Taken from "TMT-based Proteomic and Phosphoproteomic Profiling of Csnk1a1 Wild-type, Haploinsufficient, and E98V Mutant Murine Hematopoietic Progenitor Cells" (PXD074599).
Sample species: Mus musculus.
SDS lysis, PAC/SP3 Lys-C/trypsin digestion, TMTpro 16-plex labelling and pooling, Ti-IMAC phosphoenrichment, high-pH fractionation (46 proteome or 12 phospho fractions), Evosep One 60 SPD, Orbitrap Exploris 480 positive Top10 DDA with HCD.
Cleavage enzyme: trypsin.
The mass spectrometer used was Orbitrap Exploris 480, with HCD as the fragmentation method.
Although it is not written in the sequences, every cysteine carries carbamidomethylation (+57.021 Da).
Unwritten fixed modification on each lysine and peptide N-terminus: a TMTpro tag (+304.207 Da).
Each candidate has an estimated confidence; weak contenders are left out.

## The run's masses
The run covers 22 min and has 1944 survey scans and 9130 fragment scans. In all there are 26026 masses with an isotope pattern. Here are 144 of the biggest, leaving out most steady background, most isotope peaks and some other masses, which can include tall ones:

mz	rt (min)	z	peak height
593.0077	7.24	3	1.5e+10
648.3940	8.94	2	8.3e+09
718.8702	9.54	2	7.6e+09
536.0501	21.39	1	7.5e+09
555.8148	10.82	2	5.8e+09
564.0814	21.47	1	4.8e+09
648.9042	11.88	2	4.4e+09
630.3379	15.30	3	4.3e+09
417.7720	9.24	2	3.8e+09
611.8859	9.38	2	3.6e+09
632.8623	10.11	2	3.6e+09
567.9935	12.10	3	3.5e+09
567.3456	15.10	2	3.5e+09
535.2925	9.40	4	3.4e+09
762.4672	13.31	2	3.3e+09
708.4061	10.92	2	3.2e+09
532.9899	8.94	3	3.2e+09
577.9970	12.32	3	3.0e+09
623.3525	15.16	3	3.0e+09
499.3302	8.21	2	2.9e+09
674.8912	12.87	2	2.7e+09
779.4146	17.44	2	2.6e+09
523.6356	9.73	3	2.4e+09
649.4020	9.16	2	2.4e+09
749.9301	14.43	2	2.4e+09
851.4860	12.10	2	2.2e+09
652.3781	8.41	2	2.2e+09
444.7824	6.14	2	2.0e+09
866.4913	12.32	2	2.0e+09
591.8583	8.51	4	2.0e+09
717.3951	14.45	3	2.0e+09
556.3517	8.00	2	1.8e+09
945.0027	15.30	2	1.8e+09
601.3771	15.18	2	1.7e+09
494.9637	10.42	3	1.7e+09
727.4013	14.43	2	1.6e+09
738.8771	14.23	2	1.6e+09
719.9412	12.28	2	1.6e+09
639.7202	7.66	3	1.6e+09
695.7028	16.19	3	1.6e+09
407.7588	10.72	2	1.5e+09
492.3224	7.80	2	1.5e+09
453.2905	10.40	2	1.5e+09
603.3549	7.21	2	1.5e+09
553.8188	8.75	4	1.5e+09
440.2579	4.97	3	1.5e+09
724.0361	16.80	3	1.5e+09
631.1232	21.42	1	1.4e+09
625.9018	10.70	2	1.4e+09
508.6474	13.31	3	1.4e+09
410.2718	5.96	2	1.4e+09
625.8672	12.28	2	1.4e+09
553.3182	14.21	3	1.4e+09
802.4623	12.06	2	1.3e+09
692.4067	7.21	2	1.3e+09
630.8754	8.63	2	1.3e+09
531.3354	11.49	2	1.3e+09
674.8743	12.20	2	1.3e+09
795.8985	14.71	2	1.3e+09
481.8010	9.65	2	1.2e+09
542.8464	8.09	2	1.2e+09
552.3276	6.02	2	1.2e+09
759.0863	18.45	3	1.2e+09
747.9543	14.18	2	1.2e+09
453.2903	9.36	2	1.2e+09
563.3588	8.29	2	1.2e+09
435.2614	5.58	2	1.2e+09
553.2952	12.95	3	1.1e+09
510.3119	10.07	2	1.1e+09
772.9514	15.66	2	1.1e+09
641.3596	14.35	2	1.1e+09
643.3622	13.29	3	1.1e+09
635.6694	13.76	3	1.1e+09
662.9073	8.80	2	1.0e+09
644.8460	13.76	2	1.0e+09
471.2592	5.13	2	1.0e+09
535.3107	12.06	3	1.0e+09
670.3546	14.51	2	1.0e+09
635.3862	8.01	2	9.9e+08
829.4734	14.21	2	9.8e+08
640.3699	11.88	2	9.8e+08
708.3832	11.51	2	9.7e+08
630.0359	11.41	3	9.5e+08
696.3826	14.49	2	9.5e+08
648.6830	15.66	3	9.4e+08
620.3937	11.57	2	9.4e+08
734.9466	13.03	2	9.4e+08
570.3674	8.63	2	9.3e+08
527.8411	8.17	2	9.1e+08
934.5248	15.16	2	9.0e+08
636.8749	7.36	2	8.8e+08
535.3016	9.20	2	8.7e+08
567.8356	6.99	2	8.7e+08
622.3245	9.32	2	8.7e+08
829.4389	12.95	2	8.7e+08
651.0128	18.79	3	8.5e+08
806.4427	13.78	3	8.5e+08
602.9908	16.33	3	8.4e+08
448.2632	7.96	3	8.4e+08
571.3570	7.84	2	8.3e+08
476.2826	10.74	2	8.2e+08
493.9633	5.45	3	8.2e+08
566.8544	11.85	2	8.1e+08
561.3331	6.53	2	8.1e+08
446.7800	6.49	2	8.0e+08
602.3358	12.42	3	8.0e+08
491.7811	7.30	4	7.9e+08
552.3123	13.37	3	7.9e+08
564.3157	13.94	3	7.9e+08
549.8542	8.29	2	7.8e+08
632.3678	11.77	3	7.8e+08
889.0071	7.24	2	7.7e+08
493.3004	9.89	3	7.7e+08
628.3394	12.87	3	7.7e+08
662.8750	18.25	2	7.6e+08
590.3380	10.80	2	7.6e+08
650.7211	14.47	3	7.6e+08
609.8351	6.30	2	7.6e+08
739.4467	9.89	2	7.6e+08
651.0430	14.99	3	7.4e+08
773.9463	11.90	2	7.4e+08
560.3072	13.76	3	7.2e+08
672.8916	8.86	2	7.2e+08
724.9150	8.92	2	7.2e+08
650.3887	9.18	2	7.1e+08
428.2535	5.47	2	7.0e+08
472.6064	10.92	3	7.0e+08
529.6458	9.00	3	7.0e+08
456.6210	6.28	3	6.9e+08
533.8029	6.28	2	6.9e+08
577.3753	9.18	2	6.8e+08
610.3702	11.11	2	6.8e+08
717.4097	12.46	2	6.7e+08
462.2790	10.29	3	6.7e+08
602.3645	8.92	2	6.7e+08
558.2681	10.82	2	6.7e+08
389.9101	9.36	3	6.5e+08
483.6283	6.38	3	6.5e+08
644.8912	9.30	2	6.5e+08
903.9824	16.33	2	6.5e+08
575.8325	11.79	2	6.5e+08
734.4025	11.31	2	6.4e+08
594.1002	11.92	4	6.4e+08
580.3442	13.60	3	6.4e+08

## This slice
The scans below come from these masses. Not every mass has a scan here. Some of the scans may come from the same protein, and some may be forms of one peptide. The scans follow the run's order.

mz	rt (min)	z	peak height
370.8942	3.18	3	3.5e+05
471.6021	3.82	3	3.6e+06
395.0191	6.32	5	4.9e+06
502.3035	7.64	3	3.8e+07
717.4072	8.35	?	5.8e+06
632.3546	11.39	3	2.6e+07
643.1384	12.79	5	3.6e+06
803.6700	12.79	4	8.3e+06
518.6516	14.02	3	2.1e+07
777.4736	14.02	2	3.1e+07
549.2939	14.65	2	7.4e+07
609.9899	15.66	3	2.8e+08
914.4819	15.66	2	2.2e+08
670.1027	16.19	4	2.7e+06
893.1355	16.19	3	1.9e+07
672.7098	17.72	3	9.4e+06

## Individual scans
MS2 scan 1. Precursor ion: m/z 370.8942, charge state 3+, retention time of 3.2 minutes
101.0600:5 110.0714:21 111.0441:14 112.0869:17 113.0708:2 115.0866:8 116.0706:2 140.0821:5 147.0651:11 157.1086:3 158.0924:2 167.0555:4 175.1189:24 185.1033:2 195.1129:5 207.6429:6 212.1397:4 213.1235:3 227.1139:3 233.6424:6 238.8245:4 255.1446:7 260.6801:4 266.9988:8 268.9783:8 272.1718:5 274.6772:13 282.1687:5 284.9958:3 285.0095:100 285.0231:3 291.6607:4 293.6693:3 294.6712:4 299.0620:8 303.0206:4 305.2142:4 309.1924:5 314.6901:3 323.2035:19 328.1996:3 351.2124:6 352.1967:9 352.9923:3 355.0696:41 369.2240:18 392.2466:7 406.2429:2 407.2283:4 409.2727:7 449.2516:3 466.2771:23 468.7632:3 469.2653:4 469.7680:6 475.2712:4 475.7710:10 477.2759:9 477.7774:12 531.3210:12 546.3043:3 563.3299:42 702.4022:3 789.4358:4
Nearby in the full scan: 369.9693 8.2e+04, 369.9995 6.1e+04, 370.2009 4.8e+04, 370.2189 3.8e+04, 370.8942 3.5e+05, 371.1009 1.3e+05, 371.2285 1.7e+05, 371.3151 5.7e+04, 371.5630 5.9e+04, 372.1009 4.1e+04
Fragment matches: y1 +R = 175.1189, y2 +P = 272.1718, y3 +P = 369.2240, y4 +P = 466.2771, y4(2+) = 233.6424, y5 +P = 563.3299, y5(2+) = 282.1687, b1 +S = 392.2466, b2(2+) +R = 274.6772, b3(2+) +P = 323.2035, y1-H2O = 157.1086, y1-NH3 = 158.0924, y2-NH3 = 255.1446, y3-H2O = 351.2124, y3-NH3 = 352.1967, y4-NH3 = 449.2516, y5-NH3 = 546.3043, y6-NH3 = 702.4022, b2-NH3 = 531.3210, b3-NH3(2+) = 314.6901, immonium R-NH3 = 112.0869, tag ion = 305.2142
Putative peptide: SRPPPPR
P(correct): 65%
Other candidates: SPRPPPR (confidence 10%)

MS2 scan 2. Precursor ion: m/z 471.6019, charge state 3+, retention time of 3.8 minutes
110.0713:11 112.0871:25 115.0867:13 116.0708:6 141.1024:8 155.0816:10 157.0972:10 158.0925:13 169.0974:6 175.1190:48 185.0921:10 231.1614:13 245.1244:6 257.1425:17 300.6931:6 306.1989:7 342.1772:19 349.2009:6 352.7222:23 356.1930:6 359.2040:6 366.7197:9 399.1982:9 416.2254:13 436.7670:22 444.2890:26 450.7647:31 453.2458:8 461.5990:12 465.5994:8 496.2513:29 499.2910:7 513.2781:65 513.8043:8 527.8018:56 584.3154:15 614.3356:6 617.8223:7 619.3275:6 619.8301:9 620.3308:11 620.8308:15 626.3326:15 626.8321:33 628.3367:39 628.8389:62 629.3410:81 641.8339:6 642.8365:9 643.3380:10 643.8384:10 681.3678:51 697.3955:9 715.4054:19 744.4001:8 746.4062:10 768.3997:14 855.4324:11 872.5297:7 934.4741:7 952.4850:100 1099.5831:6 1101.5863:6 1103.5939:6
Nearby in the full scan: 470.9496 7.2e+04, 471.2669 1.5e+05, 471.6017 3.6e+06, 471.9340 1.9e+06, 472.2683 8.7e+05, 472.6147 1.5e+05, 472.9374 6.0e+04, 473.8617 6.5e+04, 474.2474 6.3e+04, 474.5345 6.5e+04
Fragment matches: y1 +R = 175.1190, y3 +PS = 359.2040, y4 +G = 416.2254, y5 +P = 513.2781, y5(2+) = 257.1425, y6 +A = 584.3154, y7 +P = 681.3678, y8 +S = 768.3997, y9 +S = 855.4324, y10 +P = 952.4850, b1(2+) +R = 231.1614, b4(2+) +PSS = 366.7197, b6(2+) +PA = 450.7647, b7(2+) +P = 499.2910, b8(2+) +G = 527.8018, y1-NH3 = 158.0925, y2-NH3 = 245.1244, y3-NH3 = 342.1772, y4-NH3 = 399.1982, y5-NH3 = 496.2513, y10-H2O = 934.4741, b4-NH3 = 715.4054, prec-H2O(3+) = 465.5994, int. PA-CO = 141.1024, int. PG = 155.0816, int. PS-CO = 157.0972, int. PA = 169.0974, int. PS = 185.0921, immonium R-NH3 = 112.0871
Putative peptide: RPSSPAPGPSR
P(correct): 99%
Other candidates: none in contention

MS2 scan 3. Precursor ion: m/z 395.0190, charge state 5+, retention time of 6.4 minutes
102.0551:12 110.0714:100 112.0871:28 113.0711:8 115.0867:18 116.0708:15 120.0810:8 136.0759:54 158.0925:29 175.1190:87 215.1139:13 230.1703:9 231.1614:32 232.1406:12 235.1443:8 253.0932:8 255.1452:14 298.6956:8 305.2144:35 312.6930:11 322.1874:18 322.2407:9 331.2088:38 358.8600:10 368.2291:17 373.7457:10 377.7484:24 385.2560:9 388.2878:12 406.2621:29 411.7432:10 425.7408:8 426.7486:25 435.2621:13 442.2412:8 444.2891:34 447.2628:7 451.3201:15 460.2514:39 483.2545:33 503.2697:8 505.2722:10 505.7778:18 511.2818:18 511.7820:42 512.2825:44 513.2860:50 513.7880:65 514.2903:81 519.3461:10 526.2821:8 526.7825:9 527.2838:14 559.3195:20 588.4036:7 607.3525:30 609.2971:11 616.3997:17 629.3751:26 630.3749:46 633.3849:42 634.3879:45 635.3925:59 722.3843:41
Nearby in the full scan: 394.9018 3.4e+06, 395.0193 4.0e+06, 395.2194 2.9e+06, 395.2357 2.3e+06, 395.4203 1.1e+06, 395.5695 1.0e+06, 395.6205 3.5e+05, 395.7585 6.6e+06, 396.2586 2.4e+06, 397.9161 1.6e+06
Fragment matches: y1 +K = 451.3201, y3(2+) +FR = 377.7484, y4(2+) +D = 435.2621, b1(2+) +R = 231.1614, b2(2+) +Y = 312.6930, b4(2+) +PE = 425.7408, b5(2+) +D = 483.2545, b7(2+) +HD = 609.2971, y4-NH3(2+) = 426.7486, b2-NH3 = 607.3525, immonium E = 102.0551, immonium H = 110.0714, immonium R-NH3 = 112.0871, immonium F = 120.0810, immonium Y = 136.0759, tag ion = 305.2144
Putative peptide: RYPEDHDFRK
P(correct): 99%
Other candidates: none in contention

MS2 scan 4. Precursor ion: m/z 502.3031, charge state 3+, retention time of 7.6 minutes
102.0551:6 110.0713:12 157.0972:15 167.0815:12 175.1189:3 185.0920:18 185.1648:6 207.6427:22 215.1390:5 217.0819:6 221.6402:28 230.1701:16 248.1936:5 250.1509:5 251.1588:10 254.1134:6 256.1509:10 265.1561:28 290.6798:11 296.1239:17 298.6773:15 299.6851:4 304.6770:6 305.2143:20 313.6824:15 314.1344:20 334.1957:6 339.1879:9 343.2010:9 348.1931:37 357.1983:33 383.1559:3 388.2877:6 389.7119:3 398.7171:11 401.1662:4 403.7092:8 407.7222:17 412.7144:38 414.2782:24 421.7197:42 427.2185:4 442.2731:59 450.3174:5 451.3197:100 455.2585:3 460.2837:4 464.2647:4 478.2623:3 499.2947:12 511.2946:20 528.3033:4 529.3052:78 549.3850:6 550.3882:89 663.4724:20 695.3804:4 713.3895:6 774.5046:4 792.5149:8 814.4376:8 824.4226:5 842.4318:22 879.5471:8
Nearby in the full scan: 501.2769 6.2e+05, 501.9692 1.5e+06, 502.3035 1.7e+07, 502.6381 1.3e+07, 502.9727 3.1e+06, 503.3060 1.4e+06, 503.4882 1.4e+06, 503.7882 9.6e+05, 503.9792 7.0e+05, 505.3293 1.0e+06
Fragment matches: y1 +K = 451.3197, y2 +V = 550.3882, y3 +I = 663.4724, y4 +E = 792.5149, y5 +S = 879.5471, b1 +H = 442.2731, b1(2+) = 221.6402, b2 +S = 529.3052, b2(2+) = 265.1561, b3(2+) +P = 313.6824, b4 +S = 713.3895, b4(2+) = 357.1983, b5 +E = 842.4318, b5(2+) = 421.7197, b6(2+) +I = 478.2623, y4-H2O = 774.5046, b2-H2O = 511.2946, b2-H2O(2+) = 256.1509, b3-H2O(2+) = 304.6770, b4-H2O = 695.3804, b4-H2O(2+) = 348.1931, b5-H2O = 824.4226, b5-H2O(2+) = 412.7144, a1 = 414.2782, a5 = 814.4376, int. SP-CO = 157.0972, int. SP-H2O = 167.0815, int. SP = 185.0920, int. SE = 217.0819, int. PSE-H2O = 296.1239, int. PSE = 314.1344, int. SPSE = 401.1662, int. PSEI = 427.2185, immonium E = 102.0551, immonium H = 110.0713, tag ion = 305.2143
Putative peptide: HSPSEIVK
P(correct): 99%
Other candidates: none in contention

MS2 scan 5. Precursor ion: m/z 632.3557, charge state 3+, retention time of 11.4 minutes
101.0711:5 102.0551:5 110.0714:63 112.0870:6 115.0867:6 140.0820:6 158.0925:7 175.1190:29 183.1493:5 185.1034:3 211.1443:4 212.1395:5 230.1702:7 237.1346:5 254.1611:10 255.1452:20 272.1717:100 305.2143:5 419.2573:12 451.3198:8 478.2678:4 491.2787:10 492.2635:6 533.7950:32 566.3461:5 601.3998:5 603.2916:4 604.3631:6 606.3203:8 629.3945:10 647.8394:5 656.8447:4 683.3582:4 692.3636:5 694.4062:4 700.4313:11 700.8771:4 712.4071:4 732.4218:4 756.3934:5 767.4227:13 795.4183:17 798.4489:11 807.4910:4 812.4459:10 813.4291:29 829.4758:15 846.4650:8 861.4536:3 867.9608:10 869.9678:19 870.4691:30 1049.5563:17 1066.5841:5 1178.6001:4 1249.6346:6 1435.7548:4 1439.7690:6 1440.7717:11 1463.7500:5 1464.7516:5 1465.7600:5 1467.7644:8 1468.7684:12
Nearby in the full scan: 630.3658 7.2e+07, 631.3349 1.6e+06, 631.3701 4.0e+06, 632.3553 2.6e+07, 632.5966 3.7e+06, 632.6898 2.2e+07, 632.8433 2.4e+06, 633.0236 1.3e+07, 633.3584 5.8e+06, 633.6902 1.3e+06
Fragment matches: y1 +R = 175.1190, y2 +P = 272.1717, y5 +MAE = 603.2916, y7 +PL = 813.4291, y9 +PR = 1066.5841, y9(2+) = 533.7950, b2 +GG = 419.2573, b4 +PL = 629.3945, b5 +A = 700.4313, b6 +E = 829.4758, b11(2+) = 712.4071, b13(2+) +AE = 812.4459, y1-NH3 = 158.0925, y2-H2O = 254.1611, y2-NH3 = 255.1452, y7-H2O = 795.4183, y9-NH3 = 1049.5563, y10-NH3 = 1178.6001, y11-NH3 = 1249.6346, a4 = 601.3998, int. PL-CO = 183.1493, int. PL = 211.1443, immonium E = 102.0551, immonium R-NH3 = 112.0870, tag ion = 305.2143
Putative peptide: GGPLAEPRPLMAEPR
P(correct): 99%
Other candidates: none in contention

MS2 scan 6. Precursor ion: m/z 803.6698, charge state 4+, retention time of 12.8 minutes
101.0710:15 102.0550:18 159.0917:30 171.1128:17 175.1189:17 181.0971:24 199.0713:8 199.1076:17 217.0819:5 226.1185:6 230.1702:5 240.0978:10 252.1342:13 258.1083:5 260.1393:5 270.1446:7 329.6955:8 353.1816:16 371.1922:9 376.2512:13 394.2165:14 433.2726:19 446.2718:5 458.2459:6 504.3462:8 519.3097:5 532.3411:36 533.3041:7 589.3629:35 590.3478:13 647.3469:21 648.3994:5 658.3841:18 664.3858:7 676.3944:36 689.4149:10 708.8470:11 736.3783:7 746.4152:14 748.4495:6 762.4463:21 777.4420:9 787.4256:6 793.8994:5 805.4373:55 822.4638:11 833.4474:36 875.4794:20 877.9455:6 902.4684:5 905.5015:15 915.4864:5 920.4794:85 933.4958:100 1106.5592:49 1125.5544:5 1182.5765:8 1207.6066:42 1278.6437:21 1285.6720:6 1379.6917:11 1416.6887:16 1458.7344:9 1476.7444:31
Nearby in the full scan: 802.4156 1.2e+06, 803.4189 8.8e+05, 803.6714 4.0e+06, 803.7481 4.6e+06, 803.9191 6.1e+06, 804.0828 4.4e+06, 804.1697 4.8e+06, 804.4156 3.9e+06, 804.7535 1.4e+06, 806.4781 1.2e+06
Fragment matches: y1 +R = 175.1189, y10 = 1125.5544, y11 +G = 1182.5765, y13 +PH = 1416.6887, y13(2+) = 708.8470, y15(2+) +GI = 793.8994, y17(2+) +PA = 877.9455, b2 +VD = 519.3097, b3 +A = 590.3478, b4 +V = 689.4149, b6 +AD = 875.4794, immonium Q = 101.0710
Putative peptide: VDAVADLSPTPSPAGIPHGPQAAGNHFQR
P(correct): 90%
Other candidates: none in contention

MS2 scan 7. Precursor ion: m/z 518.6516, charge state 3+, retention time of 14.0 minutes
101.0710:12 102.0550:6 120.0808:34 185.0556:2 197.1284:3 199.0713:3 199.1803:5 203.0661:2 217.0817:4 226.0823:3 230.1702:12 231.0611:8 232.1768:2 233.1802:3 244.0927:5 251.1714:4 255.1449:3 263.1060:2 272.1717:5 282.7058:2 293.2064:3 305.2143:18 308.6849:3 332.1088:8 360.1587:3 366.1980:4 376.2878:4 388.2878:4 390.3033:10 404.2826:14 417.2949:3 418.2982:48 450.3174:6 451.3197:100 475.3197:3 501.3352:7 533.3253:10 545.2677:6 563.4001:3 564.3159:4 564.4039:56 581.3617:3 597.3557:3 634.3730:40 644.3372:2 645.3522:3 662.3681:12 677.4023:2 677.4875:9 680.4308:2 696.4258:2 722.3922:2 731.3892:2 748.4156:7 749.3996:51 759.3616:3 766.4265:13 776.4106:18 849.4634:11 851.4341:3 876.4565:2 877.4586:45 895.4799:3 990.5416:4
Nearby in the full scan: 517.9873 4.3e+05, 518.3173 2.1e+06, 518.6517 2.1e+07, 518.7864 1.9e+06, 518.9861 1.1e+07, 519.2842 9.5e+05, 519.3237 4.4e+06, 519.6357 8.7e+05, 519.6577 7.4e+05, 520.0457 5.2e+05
Fragment matches: y1 +K = 451.3197, y2 +I = 564.4039, y2(2+) = 282.7058, y3 +L = 677.4875, b1 +L = 418.2982, b3 +TD = 634.3730, b4 +D = 749.3996, b5 +Q = 877.4586, b6 +L = 990.5416, b2-H2O = 501.3352, b4-H2O = 731.3892, a1 = 390.3033, a5 = 849.4634, int. TD-H2O = 199.0713, int. DD-CO = 203.0661, int. TD = 217.0817, int. DD = 231.0611, int. DQ = 244.0927, int. TDD = 332.1088, immonium Q = 101.0710, tag ion = 305.2143
Putative peptide: LTDDQLIK
P(correct): 99%
Other candidates: none in contention

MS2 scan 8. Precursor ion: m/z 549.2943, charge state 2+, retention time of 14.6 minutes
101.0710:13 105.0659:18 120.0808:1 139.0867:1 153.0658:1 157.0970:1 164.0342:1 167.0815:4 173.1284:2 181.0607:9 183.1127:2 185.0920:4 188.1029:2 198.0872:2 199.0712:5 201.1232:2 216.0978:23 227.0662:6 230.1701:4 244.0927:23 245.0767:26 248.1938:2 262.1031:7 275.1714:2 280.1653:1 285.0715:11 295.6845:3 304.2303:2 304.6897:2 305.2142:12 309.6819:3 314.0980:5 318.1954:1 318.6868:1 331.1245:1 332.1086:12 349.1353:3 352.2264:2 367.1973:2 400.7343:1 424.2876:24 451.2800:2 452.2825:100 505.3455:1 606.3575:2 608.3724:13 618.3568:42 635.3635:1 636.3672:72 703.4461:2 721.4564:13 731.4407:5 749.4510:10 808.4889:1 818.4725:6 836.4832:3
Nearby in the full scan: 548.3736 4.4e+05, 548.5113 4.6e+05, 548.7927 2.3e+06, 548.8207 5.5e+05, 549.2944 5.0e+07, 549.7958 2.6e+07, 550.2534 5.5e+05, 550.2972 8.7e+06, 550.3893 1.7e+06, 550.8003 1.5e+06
Fragment matches: y2 +QD = 262.1031, y3 +S = 349.1353, b1 +F = 452.2825, b3 +PS = 636.3672, b4 +I = 749.4510, b5 +S = 836.4832, y2-H2O = 244.0927, y2-NH3 = 245.0767, y3-H2O = 331.1245, y3-NH3 = 332.1086, b3-H2O = 618.3568, b4-H2O = 731.4407, b5-H2O = 818.4725, a1 = 424.2876, a3 = 608.3724, a4 = 721.4564, a5 = 808.4889, int. PS-CO = 157.0970, int. PS-H2O = 167.0815, int. SI-CO = 173.1284, int. SI-H2O = 183.1127, int. PS = 185.0920, int. SQ-CO = 188.1029, int. SQ-H2O = 198.0872, int. SI = 201.1232, int. SQ = 216.0978, immonium Q = 101.0710, immonium F = 120.0808, tag ion = 305.2142
Putative peptide: FPSISQD
P(correct): 45%
Other candidates: FPSLSQD (confidence 45%)

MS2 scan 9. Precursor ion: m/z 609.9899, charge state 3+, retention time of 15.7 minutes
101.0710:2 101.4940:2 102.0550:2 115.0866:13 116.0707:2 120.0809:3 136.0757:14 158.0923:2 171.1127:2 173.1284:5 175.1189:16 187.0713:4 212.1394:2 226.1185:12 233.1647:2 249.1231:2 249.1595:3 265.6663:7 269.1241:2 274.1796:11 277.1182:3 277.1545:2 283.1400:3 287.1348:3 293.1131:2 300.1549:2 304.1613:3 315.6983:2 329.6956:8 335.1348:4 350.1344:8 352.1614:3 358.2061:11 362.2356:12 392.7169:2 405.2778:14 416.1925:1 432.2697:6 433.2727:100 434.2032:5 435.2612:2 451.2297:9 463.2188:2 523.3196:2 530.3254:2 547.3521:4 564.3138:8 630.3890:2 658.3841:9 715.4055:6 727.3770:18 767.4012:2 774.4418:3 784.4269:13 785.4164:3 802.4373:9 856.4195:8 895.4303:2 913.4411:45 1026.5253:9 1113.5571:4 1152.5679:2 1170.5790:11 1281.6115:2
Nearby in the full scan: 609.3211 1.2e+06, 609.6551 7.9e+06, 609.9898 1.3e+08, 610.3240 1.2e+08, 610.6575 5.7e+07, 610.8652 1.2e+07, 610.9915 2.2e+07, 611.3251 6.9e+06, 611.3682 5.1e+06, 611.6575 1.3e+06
Fragment matches: y1 +R = 175.1189, y2 +E = 304.1613, y3 +F = 451.2297, y3(2+) = 226.1185, y4 +L = 564.3138, y5 +Y = 727.3770, y6 +E = 856.4195, y7 +G = 913.4411, y8 +L = 1026.5253, y9 +S = 1113.5571, y10 +G = 1170.5790, b1 +G = 362.2356, b2 +A = 433.2727, b3 +P = 530.3254, b4 +Q = 658.3841, b5 +G = 715.4055, b6 +S = 802.4373, y1-NH3 = 158.0923, y2-NH3 = 287.1348, y3-NH3 = 434.2032, y7-H2O = 895.4303, y10-H2O = 1152.5679, y11-NH3 = 1281.6115, b6-H2O = 784.4269, b6-NH3 = 785.4164, a2 = 405.2778, a4 = 630.3890, a6 = 774.4418, int. LG = 171.1127, int. GE = 187.0713, int. FE-CO = 249.1231, int. YL-CO = 249.1595, int. FE = 277.1182, int. YL = 277.1545, int. PQG = 283.1400, int. EY = 293.1131, int. LGE = 300.1549, int. GEY = 350.1344, int. LGEY = 463.2188, immonium Q = 101.0710, immonium E = 102.0550, immonium F = 120.0809, immonium Y = 136.0757
Putative peptide: GAPQGSLGEYLFER
P(correct): 99%
Other candidates: none in contention

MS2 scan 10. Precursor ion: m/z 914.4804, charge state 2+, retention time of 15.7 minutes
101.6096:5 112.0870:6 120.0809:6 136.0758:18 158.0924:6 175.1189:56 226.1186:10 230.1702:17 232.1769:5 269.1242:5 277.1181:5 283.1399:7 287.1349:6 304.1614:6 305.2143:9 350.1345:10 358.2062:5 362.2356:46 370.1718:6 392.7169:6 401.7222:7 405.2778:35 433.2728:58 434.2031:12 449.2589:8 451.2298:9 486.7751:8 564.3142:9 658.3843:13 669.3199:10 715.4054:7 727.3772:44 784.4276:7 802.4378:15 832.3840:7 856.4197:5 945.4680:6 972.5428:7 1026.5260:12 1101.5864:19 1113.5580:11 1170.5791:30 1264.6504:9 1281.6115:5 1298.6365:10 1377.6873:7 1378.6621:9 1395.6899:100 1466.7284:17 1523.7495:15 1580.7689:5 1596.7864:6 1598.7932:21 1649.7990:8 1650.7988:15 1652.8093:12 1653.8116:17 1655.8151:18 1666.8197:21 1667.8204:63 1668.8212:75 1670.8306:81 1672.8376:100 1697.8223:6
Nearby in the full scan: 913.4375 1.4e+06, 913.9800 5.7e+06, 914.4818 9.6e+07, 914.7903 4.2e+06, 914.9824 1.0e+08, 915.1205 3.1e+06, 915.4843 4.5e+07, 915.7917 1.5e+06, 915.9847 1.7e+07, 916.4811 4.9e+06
Same neutral mass as scan 9, at another charge and at about the same time. The peaks in common include scan 9's y2, y3, y4, y5, y6, y8, y9 and y10.
Fragment matches: y1 +R = 175.1189, y2 +E = 304.1614, y3 +F = 451.2298, y4 +L = 564.3142, y5 +Y = 727.3772, y6 +E = 856.4197, y8 +LG = 1026.5260, y9 +S = 1113.5580, y10 +G = 1170.5791, y11 +Q = 1298.6365, y12 +P = 1395.6899, y13 +A = 1466.7284, b1 +G = 362.2356, b2 +A = 433.2728, b4 +PQ = 658.3843, b5 +G = 715.4054, b6 +S = 802.4378, b8 +LG = 972.5428, b9 +E = 1101.5864, b10 +Y = 1264.6504, y1-NH3 = 158.0924, y2-NH3 = 287.1349, y3-NH3 = 434.2031, y11-NH3 = 1281.6115, y12-H2O = 1377.6873, y12-NH3 = 1378.6621, b6-H2O = 784.4276, a2 = 405.2778, int. PQ = 226.1186, int. FE = 277.1181, int. PQG = 283.1399, int. GEY = 350.1345, int. PQGS = 370.1718, immonium R-NH3 = 112.0870, immonium F = 120.0809, immonium Y = 136.0758, tag ion = 305.2143
Putative peptide: GAPQGSLGEYLFER
P(correct): 99%
Other candidates: none in contention

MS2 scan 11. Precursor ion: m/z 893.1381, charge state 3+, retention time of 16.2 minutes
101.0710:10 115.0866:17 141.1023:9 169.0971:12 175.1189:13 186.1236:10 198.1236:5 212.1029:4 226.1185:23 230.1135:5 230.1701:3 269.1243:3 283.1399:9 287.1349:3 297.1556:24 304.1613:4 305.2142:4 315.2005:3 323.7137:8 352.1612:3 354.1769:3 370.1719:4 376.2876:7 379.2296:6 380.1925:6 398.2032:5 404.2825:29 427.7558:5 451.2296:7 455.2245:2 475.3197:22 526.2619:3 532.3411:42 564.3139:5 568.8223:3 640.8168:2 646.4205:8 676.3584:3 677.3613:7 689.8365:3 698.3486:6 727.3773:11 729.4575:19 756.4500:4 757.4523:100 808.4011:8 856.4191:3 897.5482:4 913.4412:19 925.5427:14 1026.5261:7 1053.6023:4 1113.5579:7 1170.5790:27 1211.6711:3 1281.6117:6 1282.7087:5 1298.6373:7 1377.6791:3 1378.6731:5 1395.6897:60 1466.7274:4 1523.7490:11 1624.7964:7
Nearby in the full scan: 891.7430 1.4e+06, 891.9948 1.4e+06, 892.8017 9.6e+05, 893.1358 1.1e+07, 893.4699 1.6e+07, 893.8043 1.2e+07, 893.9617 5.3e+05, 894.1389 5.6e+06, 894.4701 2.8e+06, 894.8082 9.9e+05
Compared with scan 9, this peptide measures about 849.44 Da heavier. The peaks in common include scan 9's y3(2+), y4, y5, y6, y7, y8, y9 and y10. Shifted by that mass: that scan's b1 to 1211.6711 (b10 here), b2 to 1282.7087 (b11 here).
Fragment matches: y1 +R = 175.1189, y2 +E = 304.1613, y3 +F = 451.2296, y3(2+) = 226.1185, y4 +L = 564.3139, y5 +Y = 727.3773, y6 +E = 856.4191, y7 +G = 913.4412, y8 +L = 1026.5261, y9 +S = 1113.5579, y10 +G = 1170.5790, y11 +Q = 1298.6373, y12 +P = 1395.6897, y12(2+) = 698.3486, y13 +A = 1466.7274, y14 +G = 1523.7490, y15 +T = 1624.7964, b1 +V = 404.2825, b2 +A = 475.3197, b3 +G = 532.3411, b5 +PQ = 757.4523, b7 +PA = 925.5427, b8 +Q = 1053.6023, b10 +TG = 1211.6711, b11 +A = 1282.7087, y2-NH3 = 287.1349, y11-NH3 = 1281.6117, y11-H2O(2+) = 640.8168, y12-H2O = 1377.6791, y12-NH3 = 1378.6731, y12-NH3(2+) = 689.8365, a1 = 376.2876, a5 = 729.4575, a7 = 897.5482, int. PA-CO = 141.1023, int. PA = 169.0971, int. QT-H2O = 212.1029, int. QT = 230.1135, int. GPQ = 283.1399, int. QPA = 297.1556, int. AGPQ = 354.1769, int. PQGS = 370.1719, int. GPQP = 380.1925, int. PAQT = 398.2032, int. PAQTG = 455.2245, int. PAQTGA = 526.2619, immonium Q = 101.0710, tag ion = 305.2142
Putative peptide: VAGPQPAQTGAPQGSLGEYLFER
P(correct): 99%
Other candidates: none in contention

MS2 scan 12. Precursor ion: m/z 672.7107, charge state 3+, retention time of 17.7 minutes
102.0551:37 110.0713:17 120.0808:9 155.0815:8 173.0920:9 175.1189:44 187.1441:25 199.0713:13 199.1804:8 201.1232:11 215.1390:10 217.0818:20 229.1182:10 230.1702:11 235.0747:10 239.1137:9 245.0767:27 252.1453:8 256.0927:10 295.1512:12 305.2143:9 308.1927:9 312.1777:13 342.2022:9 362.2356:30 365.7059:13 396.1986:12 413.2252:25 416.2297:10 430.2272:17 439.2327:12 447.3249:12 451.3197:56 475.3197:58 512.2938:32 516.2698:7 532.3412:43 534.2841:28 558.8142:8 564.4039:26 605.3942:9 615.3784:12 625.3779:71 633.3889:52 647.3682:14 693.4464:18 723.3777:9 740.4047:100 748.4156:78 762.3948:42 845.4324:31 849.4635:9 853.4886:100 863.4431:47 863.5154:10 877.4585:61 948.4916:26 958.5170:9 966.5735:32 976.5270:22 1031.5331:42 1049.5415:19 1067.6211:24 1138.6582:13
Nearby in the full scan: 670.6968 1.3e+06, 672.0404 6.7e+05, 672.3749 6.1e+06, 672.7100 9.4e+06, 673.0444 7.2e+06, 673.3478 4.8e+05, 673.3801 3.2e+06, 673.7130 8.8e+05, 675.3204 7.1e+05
Fragment matches: y1 +K = 451.3197, y2 +I = 564.4039, y3 +E = 693.4464, b2 +ND = 534.2841, b3 +L = 647.3682, b4 +D = 762.3948, b5 +T = 863.4431, b6 +L = 976.5270, y5-CH4SO = 863.5154, y6-NH3(2+) = 512.2938, b2-H2O = 516.2698, b5-H2O = 845.4324, b6-H2O = 958.5170, immonium E = 102.0551, tag ion = 305.2143
Putative peptide: NDLDTLLSM[Oxidation]EIK
P(correct): 99%
Other candidates: none in contention
Probable second peptide in the scan: GIGTDEATIIDIVTHR, 3+, precursor 672.37. Ions: y1 = 175.1189, y2 = 312.1777, y3 = 413.2252, b2 = 475.3197, b3 = 532.3412, y5 = 625.3779, b4 = 633.3889, y6 = 740.4047, b5 = 748.4156, y7 = 853.4886, b6 = 877.4585, b7 = 948.4916, y8 = 966.5735, b8 = 1049.5415, y9 = 1067.6211, y10 = 1138.6582

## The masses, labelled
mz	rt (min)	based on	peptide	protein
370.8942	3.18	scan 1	SRPPPPR (uncertain)	-
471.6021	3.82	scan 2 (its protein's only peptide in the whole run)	RPSSPAPGPSR	Cenpa (rests on one peptide)
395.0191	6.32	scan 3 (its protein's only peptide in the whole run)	RYPEDHDFRK	Bclaf3 (rests on one peptide)
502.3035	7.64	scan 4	HSPSEIVK	Rps20
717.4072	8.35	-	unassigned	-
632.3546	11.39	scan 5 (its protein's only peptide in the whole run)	GGPLAEPRPLMAEPR	Cstf2 (rests on one peptide)
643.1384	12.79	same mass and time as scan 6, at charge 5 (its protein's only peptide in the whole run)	VDAVADLSPTPSPAGIPHGPQAAGNHFQR	Arid2 (rests on one peptide)
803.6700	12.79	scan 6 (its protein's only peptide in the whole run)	VDAVADLSPTPSPAGIPHGPQAAGNHFQR	Arid2 (rests on one peptide)
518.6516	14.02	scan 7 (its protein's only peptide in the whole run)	LTDDQLIK	Erlec1 (rests on one peptide)
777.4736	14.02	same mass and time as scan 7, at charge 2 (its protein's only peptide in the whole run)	LTDDQLIK	Erlec1 (rests on one peptide)
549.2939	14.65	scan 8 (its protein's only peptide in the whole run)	FPSISQD (I or L uncertain)	Mtfr1 (or a close relative) (rests on one peptide)
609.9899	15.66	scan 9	GAPQGSLGEYLFER	Ftl1
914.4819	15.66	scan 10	GAPQGSLGEYLFER	Ftl1
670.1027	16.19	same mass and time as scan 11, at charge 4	VAGPQPAQTGAPQGSLGEYLFER	Ftl1
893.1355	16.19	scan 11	VAGPQPAQTGAPQGSLGEYLFER	Ftl1
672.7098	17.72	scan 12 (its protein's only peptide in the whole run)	NDLDTLLSM[Oxidation]EIK	Elmo1 (rests on one peptide)

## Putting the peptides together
- Scans 9, 10 and 11: 2 peptides of Ferritin light chain 1 (Ftl1, P29391). These scans cover residues 155-177 of its 183 residues.